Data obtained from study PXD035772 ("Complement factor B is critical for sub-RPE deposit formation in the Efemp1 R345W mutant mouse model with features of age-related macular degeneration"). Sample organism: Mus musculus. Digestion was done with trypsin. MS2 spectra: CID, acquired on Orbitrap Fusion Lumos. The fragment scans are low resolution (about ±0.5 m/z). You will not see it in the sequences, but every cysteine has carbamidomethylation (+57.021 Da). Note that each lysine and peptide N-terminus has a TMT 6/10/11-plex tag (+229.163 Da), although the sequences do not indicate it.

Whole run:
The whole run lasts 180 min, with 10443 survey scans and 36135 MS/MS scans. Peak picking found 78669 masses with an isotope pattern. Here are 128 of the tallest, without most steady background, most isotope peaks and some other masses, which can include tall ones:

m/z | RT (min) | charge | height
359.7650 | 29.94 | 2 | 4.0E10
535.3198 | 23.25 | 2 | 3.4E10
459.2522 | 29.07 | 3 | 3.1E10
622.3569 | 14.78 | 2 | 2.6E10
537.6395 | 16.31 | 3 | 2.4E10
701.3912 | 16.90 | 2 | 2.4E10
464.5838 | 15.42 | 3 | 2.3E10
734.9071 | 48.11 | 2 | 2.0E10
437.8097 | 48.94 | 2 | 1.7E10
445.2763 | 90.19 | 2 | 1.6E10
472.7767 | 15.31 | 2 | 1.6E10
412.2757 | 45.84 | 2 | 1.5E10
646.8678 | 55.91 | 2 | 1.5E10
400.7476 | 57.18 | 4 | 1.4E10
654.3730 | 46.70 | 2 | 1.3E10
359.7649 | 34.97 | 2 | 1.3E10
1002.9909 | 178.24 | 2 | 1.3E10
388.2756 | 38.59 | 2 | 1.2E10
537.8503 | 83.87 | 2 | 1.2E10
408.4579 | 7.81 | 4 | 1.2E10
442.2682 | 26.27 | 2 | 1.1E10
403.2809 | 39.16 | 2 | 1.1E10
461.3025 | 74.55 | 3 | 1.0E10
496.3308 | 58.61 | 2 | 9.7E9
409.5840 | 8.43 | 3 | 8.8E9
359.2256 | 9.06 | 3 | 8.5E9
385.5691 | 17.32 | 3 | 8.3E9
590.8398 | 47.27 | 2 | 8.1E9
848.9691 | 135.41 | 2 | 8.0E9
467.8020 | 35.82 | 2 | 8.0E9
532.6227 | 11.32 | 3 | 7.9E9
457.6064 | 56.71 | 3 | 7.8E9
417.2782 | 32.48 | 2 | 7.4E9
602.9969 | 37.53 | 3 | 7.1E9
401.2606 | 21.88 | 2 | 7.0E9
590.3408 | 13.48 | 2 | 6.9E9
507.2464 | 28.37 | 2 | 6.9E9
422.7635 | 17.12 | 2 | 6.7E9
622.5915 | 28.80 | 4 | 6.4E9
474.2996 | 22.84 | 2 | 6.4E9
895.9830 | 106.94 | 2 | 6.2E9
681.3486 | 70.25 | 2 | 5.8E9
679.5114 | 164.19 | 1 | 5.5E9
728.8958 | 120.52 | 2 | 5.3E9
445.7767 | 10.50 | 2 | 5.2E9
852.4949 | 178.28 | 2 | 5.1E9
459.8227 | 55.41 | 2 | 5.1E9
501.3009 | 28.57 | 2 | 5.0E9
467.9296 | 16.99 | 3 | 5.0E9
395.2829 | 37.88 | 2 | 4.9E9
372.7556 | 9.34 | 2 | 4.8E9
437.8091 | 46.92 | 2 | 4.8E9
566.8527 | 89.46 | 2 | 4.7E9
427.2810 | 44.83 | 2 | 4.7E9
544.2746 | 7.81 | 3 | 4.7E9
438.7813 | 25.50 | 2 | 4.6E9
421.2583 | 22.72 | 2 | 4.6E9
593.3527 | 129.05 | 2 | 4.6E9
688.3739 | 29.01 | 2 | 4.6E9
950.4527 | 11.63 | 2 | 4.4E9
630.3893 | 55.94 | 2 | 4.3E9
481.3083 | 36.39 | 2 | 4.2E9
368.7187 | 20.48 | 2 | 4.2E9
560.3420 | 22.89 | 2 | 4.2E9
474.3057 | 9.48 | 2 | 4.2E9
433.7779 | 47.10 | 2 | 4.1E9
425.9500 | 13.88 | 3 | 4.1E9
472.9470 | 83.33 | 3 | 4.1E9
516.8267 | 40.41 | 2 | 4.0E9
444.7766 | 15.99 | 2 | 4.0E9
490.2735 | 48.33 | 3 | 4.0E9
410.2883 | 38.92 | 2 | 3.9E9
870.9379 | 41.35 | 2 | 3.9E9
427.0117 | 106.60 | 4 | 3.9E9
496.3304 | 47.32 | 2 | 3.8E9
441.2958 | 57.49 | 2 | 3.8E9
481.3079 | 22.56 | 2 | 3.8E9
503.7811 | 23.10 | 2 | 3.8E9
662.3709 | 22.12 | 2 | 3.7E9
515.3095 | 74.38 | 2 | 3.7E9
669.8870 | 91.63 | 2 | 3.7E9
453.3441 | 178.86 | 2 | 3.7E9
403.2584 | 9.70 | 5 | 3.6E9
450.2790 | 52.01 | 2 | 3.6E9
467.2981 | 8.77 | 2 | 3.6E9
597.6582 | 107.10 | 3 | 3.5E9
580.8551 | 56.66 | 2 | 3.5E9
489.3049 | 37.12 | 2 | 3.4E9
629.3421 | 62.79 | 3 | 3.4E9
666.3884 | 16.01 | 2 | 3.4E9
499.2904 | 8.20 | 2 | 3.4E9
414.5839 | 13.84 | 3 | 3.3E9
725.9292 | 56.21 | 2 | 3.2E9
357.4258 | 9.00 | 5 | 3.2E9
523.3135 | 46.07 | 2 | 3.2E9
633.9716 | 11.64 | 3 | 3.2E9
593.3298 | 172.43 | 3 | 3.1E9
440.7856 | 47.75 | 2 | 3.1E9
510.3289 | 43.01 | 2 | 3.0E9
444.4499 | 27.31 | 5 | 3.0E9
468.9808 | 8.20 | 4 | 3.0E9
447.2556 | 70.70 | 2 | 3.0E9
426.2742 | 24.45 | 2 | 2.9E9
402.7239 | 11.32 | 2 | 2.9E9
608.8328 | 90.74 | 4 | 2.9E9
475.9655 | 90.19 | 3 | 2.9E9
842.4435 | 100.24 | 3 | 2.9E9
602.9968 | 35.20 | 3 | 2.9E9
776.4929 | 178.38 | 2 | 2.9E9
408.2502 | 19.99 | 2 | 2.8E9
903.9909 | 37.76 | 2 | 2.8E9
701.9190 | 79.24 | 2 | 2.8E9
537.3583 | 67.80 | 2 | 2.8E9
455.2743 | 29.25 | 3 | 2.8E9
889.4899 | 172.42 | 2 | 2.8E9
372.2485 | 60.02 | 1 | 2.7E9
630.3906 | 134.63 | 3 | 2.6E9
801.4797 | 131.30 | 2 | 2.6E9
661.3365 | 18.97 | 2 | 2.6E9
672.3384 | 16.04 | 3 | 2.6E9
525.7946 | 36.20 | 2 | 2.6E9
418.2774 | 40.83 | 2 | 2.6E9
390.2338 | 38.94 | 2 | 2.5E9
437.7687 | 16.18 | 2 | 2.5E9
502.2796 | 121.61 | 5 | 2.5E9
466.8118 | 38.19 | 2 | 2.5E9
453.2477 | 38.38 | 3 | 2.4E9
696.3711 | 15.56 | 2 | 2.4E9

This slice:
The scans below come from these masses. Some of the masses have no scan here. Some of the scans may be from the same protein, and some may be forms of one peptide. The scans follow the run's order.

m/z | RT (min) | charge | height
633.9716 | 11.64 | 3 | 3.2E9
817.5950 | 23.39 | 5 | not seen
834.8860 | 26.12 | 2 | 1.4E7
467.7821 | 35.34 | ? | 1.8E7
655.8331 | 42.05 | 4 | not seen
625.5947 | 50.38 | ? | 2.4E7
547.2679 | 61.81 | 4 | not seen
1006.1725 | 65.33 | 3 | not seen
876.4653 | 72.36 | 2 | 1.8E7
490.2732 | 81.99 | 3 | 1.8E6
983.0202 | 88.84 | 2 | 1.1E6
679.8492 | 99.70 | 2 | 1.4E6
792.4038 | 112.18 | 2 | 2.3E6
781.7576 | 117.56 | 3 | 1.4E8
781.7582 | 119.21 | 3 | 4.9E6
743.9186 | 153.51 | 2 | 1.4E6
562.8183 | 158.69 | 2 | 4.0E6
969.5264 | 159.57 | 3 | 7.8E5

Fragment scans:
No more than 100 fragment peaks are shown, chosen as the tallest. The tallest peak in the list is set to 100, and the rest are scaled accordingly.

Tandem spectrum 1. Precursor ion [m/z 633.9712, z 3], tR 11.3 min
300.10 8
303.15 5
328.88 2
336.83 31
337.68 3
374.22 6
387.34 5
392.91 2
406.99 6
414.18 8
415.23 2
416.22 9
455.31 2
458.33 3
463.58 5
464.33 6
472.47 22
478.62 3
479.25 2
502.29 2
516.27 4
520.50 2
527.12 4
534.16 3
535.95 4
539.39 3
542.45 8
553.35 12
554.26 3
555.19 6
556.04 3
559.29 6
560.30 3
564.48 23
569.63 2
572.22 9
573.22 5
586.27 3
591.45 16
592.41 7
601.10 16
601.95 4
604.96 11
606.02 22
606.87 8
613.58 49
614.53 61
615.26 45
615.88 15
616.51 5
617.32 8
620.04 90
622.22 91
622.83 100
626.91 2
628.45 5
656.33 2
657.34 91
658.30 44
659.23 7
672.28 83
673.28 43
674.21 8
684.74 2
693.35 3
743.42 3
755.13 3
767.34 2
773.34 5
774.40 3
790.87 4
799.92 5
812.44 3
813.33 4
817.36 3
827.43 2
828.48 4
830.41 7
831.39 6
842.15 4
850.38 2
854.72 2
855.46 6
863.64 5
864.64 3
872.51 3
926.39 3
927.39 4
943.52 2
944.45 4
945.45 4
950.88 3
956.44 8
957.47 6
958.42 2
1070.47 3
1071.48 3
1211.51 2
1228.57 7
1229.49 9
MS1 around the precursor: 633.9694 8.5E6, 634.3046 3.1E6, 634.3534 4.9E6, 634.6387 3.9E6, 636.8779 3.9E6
First choice: GEP(ox)GAP(ox)GENGTP(ox)GQAGAR [70%]
What each peak is: 303.15 (y3) | 336.83 (y7(2+)) | 374.22 (y4) | 416.22 (b2) | 472.47 (y10(2+)) | 502.29 (y5) | 559.29 (y6) | 564.48 (b10(2+)) | 586.27 (b4) | 606.02 (b11-H2O(2+)) | 614.53 (b11(2+)) | 622.22 (y13(2+)) | 657.34 (b5) | 658.30 (b5+i) | 672.28 (y7) | 673.28 (y7+i) | 773.34 (y8) | 827.43 (b7) | 830.41 (y9) | 944.45 (y10) | 956.44 (b8) | 957.47 (b8+i) | 1070.47 (b9) | 1228.57 (b11)

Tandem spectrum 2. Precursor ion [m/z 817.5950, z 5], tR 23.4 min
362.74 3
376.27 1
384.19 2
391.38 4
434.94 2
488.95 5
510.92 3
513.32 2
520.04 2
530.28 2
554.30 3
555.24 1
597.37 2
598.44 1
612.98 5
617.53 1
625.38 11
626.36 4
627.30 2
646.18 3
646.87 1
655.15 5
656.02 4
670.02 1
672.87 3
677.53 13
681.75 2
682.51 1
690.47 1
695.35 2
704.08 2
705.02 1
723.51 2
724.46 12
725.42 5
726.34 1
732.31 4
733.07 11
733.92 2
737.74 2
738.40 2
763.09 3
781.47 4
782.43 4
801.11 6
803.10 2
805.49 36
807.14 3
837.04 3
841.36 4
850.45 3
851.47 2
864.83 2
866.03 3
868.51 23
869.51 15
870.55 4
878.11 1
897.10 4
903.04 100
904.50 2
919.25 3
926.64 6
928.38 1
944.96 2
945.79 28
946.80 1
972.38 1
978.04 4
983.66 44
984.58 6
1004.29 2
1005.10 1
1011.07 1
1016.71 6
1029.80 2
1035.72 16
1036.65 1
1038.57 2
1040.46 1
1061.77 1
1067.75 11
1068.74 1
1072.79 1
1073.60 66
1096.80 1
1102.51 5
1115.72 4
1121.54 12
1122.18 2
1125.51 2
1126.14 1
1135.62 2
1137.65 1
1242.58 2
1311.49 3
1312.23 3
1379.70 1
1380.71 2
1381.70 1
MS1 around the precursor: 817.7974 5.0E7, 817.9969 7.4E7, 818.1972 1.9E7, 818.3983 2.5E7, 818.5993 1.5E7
First choice: no peptide assigned

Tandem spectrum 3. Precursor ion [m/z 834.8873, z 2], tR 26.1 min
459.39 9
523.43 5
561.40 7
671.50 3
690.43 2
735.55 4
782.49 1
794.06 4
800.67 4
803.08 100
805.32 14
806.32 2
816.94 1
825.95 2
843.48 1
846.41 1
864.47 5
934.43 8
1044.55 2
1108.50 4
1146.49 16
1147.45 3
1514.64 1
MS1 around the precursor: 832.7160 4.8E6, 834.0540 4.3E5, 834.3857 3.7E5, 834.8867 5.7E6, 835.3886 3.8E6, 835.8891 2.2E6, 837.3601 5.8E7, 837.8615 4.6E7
First choice: SEDEDEPDM(ox)K [99%]
What each peak is: 523.43 (y2) | 561.40 (b3) | 690.43 (b4) | 735.55 (y4) | 805.32 (b5) | 806.32 (b5+i) | 846.41 (y5-H2O) | 864.47 (y5) | 934.43 (b6) | 1108.50 (y7) | 1146.49 (b8) | 1147.45 (b8+i)

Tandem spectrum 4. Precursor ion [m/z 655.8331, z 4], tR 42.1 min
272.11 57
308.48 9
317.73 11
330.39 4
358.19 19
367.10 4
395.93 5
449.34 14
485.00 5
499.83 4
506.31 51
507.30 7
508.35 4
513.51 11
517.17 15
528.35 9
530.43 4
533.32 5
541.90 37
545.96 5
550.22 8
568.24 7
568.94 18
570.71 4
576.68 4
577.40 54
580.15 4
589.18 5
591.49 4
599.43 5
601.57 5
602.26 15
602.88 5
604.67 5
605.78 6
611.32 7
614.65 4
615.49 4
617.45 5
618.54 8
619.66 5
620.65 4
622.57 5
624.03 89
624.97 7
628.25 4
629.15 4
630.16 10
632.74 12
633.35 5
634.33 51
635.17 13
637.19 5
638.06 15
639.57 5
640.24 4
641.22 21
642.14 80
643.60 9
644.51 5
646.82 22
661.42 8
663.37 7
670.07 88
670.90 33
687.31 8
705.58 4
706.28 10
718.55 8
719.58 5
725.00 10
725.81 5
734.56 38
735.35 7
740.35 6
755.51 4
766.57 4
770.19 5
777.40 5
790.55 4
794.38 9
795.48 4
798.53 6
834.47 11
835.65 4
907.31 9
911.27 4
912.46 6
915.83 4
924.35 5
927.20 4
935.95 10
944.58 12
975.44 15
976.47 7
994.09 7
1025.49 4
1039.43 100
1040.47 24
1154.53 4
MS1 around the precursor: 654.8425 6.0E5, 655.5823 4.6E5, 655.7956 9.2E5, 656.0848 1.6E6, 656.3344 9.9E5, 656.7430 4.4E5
First choice: no peptide assigned

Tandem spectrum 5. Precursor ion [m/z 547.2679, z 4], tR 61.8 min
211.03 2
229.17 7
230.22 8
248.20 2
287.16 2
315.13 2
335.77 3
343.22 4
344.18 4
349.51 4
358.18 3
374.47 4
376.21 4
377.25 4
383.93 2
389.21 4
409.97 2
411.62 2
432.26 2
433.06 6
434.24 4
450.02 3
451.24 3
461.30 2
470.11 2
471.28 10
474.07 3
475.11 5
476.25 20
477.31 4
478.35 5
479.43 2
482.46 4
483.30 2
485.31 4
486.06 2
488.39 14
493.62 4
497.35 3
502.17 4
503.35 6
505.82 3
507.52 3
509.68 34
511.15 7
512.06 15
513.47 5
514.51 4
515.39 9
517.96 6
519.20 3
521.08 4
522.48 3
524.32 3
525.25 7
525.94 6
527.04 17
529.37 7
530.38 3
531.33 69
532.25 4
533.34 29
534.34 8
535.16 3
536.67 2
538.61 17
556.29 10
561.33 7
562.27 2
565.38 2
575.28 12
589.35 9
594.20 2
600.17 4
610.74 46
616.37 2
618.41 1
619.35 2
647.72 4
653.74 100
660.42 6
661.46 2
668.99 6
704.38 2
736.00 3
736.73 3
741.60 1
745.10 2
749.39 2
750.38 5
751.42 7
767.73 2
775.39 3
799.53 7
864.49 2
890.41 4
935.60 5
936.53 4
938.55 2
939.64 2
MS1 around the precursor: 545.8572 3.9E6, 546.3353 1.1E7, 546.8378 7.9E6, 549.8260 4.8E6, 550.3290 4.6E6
First choice: AM(ox)LHQEGHM(ox)DDALSLTR [98%]
What each peak is: 389.21 (y3) | 471.28 (b10(3+)) | 476.25 (y4) | 477.31 (y4+i) | 509.68 (b11(3+)) | 533.34 (a3 or b12(3+)) | 561.33 (b3) | 562.27 (b3+i) | 575.28 (b8(2+)) | 589.35 (y5) | 660.42 (y6) | 661.46 (y6+i) | 775.39 (y7)

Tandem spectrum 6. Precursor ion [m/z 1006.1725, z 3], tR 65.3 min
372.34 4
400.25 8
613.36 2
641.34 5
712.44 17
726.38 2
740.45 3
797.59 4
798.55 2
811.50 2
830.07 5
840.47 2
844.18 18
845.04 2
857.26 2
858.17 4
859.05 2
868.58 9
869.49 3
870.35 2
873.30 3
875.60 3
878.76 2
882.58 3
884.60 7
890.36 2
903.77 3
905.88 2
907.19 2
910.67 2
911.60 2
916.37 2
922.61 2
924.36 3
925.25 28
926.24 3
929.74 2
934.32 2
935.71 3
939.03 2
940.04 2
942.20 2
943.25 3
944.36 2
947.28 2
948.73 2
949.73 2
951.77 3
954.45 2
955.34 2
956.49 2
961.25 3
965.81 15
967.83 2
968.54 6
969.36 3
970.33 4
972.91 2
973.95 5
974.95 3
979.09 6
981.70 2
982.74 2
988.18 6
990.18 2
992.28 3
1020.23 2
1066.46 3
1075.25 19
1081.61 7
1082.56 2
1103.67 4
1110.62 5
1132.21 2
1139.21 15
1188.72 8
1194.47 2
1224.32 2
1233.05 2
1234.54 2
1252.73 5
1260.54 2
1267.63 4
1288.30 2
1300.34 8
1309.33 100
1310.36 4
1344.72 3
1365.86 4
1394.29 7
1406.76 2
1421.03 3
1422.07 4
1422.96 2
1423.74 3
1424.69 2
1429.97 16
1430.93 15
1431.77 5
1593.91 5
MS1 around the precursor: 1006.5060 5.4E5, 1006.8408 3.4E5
First choice: GIP(ox)GAVGAP(ox)GPAGASGDRGEAGAAGPSGPAGP(ox)R [25%]; else GIP(ox)GAVGAP(ox)GPAGASGDRGEAGAAGPSGP(ox)AGPR [25%]; else GIP(ox)GAVGAP(ox)GPAGASGDRGEAGAAGP(ox)SGPAGPR [25%]
Localization is not certain.
What each peak is (best match): 372.34 (a2) | 400.25 (b2) | 712.44 (y16(2+)) | 868.58 (b8) | 869.49 (b8+i) | 875.60 (b18(2+)) | 882.58 (y10) | 968.54 (b20(2+)) | 981.70 (b9) | 1075.25 (y25(2+)) | 1081.61 (y13) | 1082.56 (y13+i) | 1103.67 (b24(2+)) | 1110.62 (y26(2+)) | 1132.21 (b25(2+)) | 1139.21 (y27(2+)) | 1267.63 (y15) | 1300.34 (y31-H2O(2+)) | 1309.33 (y31(2+)) | 1423.74 (y16) | 1424.69 (y16+i) | 1593.91 (b17)

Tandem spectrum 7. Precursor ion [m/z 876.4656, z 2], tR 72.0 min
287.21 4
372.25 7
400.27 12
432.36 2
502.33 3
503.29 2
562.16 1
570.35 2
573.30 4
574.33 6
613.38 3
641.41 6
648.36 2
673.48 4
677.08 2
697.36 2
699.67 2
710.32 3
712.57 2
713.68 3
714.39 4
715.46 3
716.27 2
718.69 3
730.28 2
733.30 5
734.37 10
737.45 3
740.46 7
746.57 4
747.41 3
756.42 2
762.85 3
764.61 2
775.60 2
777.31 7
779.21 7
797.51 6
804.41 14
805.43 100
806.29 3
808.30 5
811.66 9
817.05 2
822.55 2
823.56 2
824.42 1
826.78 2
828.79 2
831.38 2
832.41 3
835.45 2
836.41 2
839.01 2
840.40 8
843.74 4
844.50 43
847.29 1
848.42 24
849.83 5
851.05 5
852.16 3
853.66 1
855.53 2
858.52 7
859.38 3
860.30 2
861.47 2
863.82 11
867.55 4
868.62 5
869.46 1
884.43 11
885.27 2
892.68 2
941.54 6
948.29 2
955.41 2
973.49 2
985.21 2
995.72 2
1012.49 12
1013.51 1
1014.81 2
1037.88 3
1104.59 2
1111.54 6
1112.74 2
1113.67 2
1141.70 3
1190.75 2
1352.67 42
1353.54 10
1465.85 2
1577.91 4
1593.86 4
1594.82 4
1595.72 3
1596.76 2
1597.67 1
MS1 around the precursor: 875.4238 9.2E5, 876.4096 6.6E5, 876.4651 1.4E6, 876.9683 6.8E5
First choice: GIP(ox)GAVGAPGPAGASGDR [75%]
What each peak is: 287.21 (b1) | 372.25 (a2) | 400.27 (b2) | 613.38 (a5) | 641.41 (b5) | 730.28 (y8) | 740.46 (b6) | 797.51 (b7) | 868.62 (b8) | 869.46 (b8+i) | 884.43 (y10) | 885.27 (y10+i) | 1012.49 (y12) | 1013.51 (y12+i) | 1111.54 (y13) | 1112.74 (y13+i) | 1352.67 (y16) | 1353.54 (y16+i) | 1577.91 (b17)

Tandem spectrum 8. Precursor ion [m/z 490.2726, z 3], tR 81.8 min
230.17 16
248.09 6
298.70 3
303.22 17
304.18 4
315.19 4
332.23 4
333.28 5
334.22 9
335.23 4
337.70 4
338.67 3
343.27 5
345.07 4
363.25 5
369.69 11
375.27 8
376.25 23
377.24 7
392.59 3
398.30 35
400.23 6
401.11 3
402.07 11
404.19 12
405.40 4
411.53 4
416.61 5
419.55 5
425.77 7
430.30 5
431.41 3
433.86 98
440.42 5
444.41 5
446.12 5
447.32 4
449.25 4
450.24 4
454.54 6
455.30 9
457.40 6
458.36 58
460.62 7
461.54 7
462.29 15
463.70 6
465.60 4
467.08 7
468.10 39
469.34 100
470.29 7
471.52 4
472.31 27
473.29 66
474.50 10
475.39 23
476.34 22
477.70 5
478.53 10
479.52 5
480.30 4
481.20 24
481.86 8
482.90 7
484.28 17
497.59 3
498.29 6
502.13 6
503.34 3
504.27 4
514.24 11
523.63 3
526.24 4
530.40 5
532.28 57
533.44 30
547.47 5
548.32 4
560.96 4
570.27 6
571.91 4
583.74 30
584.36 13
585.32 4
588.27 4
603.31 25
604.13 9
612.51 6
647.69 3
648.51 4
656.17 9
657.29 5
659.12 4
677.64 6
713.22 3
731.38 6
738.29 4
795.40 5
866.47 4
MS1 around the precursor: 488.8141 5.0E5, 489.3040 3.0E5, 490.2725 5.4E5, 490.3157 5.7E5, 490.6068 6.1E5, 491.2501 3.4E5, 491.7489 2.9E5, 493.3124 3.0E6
First choice: none found

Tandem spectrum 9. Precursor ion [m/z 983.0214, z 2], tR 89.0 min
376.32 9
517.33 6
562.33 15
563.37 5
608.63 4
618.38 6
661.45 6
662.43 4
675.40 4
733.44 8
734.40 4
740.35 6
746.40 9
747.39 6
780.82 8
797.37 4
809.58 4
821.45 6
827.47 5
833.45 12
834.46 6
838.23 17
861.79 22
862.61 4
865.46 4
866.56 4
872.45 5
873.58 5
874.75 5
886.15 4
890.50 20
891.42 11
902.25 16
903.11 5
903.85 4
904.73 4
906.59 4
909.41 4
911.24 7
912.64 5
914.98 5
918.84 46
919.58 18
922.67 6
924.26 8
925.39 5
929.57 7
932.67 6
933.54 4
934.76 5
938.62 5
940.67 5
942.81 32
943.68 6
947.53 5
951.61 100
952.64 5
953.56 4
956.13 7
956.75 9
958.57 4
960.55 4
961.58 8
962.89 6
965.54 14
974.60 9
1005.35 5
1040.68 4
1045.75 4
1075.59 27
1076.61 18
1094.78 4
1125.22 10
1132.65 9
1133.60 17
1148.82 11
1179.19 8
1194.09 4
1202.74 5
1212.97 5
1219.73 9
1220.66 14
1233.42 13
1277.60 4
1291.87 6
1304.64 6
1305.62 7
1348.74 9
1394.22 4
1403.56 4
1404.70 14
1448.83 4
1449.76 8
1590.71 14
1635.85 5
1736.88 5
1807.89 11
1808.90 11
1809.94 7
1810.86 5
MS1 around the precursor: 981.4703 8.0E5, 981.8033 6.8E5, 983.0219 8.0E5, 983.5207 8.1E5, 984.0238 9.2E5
First choice: TGETGASGPP(ox)GFVGEK [70%]
What each peak is: 376.32 (y1) | 517.33 (b3) | 562.33 (y3) | 563.37 (y3+i) | 618.38 (b4) | 661.45 (y4) | 675.40 (b5) | 746.40 (b6) | 833.45 (b7) | 834.46 (b7+i) | 865.46 (y6) | 872.45 (b8-H2O) | 890.50 (b8) | 891.42 (b8+i) | 960.55 (y7-H2O) | 961.58 (y7-NH3) | 1075.59 (y8) | 1076.61 (y8+i) | 1132.65 (y9) | 1219.73 (y10) | 1304.64 (b12) | 1448.83 (y13)

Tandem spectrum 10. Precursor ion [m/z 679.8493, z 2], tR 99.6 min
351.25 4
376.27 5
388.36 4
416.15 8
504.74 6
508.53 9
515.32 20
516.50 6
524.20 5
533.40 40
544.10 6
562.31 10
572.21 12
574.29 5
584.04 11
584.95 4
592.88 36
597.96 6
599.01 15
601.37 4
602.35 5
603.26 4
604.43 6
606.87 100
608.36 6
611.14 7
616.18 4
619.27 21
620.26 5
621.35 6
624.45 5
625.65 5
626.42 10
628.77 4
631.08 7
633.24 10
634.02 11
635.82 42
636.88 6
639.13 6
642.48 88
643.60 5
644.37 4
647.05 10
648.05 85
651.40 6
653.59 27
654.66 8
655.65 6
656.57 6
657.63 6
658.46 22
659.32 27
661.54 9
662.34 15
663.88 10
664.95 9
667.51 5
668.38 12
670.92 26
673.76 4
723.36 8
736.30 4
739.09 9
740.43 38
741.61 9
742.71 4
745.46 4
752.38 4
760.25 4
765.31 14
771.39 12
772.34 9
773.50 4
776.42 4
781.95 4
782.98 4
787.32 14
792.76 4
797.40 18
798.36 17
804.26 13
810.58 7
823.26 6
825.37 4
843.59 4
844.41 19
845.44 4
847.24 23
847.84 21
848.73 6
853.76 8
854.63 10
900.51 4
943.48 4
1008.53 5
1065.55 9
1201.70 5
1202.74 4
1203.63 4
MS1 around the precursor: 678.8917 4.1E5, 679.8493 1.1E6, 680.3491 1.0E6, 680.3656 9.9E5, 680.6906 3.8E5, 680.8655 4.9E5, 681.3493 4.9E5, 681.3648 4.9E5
First choice: GEVGPAGPNGFAG [85%]
What each peak is: 351.25 (y4) | 416.15 (b2) | 515.32 (b3) | 516.50 (b3+i) | 562.31 (y6) | 572.21 (b4) | 619.27 (y7) | 620.26 (y7+i) | 651.40 (b5-H2O) | 670.92 (parent-H2O(2+)) | 740.43 (b6) | 741.61 (b6+i) | 787.32 (y9) | 797.40 (b7) | 844.41 (y10) | 845.44 (y10+i) | 943.48 (y11) | 1008.53 (b9) | 1065.55 (b10)

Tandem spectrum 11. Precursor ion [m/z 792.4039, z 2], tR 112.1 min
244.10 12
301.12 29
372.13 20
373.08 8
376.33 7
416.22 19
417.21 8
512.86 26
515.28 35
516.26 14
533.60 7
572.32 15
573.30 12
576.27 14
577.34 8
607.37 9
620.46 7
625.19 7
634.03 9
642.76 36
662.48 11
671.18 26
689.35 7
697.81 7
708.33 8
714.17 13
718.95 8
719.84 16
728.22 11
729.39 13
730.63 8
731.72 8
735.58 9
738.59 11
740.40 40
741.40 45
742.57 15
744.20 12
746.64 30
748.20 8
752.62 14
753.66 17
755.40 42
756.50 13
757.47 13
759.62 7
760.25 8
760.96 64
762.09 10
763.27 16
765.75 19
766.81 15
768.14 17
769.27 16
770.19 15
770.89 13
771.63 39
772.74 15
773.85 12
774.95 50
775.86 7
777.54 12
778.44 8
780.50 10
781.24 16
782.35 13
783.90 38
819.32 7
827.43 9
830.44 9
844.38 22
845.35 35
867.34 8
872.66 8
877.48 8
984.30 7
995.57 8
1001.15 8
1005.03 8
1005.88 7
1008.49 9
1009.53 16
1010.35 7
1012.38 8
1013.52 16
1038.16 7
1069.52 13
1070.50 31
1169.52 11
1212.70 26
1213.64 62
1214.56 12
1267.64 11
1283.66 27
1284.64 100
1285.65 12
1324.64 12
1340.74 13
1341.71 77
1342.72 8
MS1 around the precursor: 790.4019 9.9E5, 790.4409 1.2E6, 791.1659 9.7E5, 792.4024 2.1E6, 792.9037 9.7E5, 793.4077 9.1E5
Against scan 10, this peptide measures about 225.11 Da heavier. The peaks in common include that scan's b2, b3, b4, b6 and b9. Moved by the same mass: that scan's y4 to 576.27 (y7 here), y7 to 844.38 (y10 here), y9 to 1012.38 (y12 here), y10 to 1069.52 (y13 here).
First choice: GEVGPAGPNGFAGPAG [99%]
What each peak is: 244.10 (y3) | 301.12 (y4) | 372.13 (y5) | 416.22 (b2) | 515.28 (b3) | 516.26 (b3+i) | 572.32 (b4) | 576.27 (y7) | 740.40 (b6) | 844.38 (y10) | 1008.49 (b9) | 1012.38 (y12) | 1069.52 (y13) | 1212.70 (b11) | 1283.66 (b12) | 1340.74 (b13)

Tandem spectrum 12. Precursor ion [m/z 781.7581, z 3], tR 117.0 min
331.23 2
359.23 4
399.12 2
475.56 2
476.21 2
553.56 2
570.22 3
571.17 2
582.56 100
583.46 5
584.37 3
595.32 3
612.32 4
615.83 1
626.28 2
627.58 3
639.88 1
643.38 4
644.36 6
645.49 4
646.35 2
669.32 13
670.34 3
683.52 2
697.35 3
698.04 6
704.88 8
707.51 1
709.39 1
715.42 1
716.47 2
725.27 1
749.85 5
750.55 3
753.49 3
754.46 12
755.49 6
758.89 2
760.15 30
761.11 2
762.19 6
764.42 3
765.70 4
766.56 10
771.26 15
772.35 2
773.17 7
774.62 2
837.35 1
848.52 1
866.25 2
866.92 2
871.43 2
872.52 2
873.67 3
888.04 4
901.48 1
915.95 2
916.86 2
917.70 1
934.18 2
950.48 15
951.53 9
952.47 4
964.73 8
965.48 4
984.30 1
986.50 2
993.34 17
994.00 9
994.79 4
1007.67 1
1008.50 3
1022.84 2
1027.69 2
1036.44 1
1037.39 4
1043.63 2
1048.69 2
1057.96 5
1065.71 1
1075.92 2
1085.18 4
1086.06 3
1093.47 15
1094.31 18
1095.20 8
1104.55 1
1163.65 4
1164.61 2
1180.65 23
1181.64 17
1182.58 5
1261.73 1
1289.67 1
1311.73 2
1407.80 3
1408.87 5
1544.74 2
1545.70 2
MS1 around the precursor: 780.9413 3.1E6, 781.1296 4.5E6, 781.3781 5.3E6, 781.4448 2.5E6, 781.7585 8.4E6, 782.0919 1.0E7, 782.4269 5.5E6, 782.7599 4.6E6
First choice: unknown

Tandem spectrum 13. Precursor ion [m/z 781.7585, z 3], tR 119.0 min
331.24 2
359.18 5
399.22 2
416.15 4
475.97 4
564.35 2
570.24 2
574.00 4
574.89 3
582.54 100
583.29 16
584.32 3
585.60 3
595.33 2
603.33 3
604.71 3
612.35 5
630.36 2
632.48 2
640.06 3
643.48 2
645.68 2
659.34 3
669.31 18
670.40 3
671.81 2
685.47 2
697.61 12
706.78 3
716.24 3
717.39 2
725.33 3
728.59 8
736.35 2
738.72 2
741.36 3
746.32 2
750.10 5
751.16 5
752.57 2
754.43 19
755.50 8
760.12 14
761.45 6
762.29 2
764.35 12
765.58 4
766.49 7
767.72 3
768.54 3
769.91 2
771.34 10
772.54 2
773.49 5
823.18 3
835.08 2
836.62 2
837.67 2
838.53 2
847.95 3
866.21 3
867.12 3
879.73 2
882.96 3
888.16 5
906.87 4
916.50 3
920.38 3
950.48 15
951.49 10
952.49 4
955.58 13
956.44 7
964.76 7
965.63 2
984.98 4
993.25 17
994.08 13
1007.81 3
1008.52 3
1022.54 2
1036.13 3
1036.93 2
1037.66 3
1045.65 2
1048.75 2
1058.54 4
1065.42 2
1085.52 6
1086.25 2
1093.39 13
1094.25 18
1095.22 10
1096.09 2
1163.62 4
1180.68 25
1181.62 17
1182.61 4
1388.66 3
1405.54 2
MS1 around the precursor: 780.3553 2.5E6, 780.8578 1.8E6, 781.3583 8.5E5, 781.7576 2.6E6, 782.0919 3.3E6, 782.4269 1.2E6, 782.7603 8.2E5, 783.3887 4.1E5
First choice: EGPVGLP(ox)GIDGRP(ox)GPIGP(ox)AGPR [40%]; else EGPVGLP(ox)GIDGRP(ox)GPIGPAGP(ox)R [15%]; else EGPVGLP(ox)GIDGRP(ox)GP(ox)IGPAGPR [10%]
Localization is not certain.
What each peak is (best match): 331.24 (a1) | 359.18 (b1) | 416.15 (b2) | 570.24 (y6) | 582.54 (y12(2+)) | 612.35 (b4) | 669.31 (b5) | 670.40 (b5+i) | 697.61 (b12(2+)) | 764.35 (b6-H2O) | 950.48 (y10) | 951.49 (y10+i) | 955.58 (y20-H2O(2+)) | 993.25 (y21(2+)) | 1163.62 (y12) | 1180.68 (b10) | 1181.62 (b10+i)

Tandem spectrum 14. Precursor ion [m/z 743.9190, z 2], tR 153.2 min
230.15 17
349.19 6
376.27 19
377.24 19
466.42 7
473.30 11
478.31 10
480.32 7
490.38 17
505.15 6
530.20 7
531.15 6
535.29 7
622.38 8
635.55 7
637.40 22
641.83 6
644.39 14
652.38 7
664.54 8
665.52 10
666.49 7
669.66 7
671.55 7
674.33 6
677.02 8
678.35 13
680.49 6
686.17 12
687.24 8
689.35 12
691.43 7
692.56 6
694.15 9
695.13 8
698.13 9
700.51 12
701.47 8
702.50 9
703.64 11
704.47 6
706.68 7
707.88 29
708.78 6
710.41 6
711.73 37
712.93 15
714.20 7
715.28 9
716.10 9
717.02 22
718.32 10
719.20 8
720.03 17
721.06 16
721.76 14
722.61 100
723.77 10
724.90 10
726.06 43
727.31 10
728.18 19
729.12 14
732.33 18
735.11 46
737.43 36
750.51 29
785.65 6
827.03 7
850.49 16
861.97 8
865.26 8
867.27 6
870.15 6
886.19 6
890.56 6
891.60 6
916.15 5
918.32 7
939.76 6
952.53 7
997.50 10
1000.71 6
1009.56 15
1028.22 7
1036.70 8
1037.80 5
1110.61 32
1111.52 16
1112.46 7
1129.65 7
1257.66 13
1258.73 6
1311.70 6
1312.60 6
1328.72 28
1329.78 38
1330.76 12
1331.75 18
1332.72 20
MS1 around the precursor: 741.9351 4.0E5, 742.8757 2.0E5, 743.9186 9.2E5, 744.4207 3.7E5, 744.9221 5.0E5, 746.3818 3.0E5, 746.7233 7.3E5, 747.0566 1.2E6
First choice: FTGSDIFNK [99%]
What each peak is: 349.19 (a1) | 376.27 (y1) | 377.24 (b1) | 473.30 (y2-NH3) | 478.31 (b2) | 490.38 (y2) | 535.29 (b3) | 622.38 (b4) | 637.40 (y3) | 735.11 (parent-H2O(2+)) | 737.43 (b5) | 750.51 (y4) | 850.49 (b6) | 952.53 (y6) | 997.50 (b7) | 1009.56 (y7) | 1110.61 (y8)

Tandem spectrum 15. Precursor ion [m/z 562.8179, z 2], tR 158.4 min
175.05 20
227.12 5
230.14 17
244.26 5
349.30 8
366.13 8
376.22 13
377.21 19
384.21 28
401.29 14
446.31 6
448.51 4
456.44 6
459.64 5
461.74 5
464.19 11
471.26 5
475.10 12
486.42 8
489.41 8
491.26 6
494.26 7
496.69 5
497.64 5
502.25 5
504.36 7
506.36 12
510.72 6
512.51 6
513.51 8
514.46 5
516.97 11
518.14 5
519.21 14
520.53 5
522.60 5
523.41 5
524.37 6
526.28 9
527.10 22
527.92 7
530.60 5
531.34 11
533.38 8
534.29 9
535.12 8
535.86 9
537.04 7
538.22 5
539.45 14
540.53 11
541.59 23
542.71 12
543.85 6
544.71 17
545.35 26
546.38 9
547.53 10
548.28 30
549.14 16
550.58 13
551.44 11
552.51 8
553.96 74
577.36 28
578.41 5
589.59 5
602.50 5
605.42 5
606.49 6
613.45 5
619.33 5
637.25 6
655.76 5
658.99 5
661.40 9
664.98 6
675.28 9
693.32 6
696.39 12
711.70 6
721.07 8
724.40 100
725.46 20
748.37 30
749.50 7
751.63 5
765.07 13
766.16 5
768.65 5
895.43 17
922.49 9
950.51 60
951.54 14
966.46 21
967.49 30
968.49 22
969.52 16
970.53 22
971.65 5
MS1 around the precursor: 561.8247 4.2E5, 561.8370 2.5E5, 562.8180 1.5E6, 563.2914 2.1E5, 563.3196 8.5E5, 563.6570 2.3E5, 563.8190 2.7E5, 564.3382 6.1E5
First choice: FSLFPER [90%]
What each peak is: 175.05 (y1) | 349.30 (a1) | 377.21 (b1) | 384.21 (y3-NH3) | 401.29 (y3) | 446.31 (b2-H2O) | 464.19 (b2) | 548.28 (y4) | 553.96 (parent-H2O(2+)) | 577.36 (b3) | 578.41 (b3+i) | 661.40 (y5) | 696.39 (a4) | 724.40 (b4) | 725.46 (b4+i) | 748.37 (y6) | 749.50 (y6+i) | 922.49 (a6) | 950.51 (b6) | 951.54 (b6+i)

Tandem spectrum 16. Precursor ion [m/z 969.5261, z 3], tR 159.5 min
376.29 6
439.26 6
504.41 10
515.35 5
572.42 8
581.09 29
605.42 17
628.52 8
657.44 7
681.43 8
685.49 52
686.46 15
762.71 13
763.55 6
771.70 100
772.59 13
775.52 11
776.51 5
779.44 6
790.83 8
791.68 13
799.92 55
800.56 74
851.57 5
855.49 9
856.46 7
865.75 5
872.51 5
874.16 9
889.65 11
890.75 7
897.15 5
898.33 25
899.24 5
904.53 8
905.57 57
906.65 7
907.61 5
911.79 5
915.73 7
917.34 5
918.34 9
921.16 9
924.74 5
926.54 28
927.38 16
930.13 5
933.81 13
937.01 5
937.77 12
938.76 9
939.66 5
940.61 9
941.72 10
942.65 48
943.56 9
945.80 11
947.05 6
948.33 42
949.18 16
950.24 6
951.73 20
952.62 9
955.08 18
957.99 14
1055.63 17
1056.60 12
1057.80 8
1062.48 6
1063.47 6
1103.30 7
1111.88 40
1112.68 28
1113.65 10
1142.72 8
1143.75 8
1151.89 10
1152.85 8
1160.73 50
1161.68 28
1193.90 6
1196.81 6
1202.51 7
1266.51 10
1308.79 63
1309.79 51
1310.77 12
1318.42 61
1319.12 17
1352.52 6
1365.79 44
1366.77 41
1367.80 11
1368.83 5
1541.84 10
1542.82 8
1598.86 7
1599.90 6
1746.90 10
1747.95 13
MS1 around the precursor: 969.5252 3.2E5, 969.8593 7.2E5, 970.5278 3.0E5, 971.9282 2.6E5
First choice: no confident match

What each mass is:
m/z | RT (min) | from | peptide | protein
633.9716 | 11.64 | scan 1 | GEP(ox)GAP(ox)GENGTP(ox)GQAGAR (uncertain) | Col1a2, if the peptide is right
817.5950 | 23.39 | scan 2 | unassigned | -
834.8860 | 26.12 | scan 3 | SEDEDEPDM(ox)K | Ryr1
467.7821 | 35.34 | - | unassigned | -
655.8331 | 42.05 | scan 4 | unassigned | -
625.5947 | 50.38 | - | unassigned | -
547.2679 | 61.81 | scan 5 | AM(ox)LHQEGHM(ox)DDALSLTR | Ryr1
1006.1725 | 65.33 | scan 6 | GIP(ox)GAVGAP(ox)GPAGASGDRGEAGAAGPSGPAGP(ox)R (only a guess) | Col1a2, if the peptide is right
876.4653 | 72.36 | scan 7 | GIP(ox)GAVGAPGPAGASGDR (uncertain) | Col1a2, if the peptide is right
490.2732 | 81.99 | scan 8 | unassigned | -
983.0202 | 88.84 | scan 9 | TGETGASGPP(ox)GFVGEK (uncertain) | Col1a2, if the peptide is right
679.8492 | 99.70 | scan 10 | GEVGPAGPNGFAG | Col1a2
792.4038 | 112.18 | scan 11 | GEVGPAGPNGFAGPAG | Col1a2
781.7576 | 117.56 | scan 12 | unassigned | -
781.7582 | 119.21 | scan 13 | EGPVGLP(ox)GIDGRP(ox)GPIGP(ox)AGPR (only a guess) | Col1a2, if the peptide is right
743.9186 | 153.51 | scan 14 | FTGSDIFNK | Polb
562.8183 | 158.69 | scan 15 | FSLFPER | Itga6
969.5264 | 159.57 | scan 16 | unassigned | -

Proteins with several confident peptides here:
- Scans 3 and 5: 2 peptides of Ryanodine receptor 1 (Ryr1, E9PZQ0). These scans cover residues 377-393 and 4864-4873 of its 5035 residues.
- Scans 10 and 11: 2 peptides of Collagen alpha-2(I) chain (Col1a2, Q01149). These scans cover residues 721-736 of its 1372 residues. Scans 1, 6, 7, 9 and 13 may belong here too.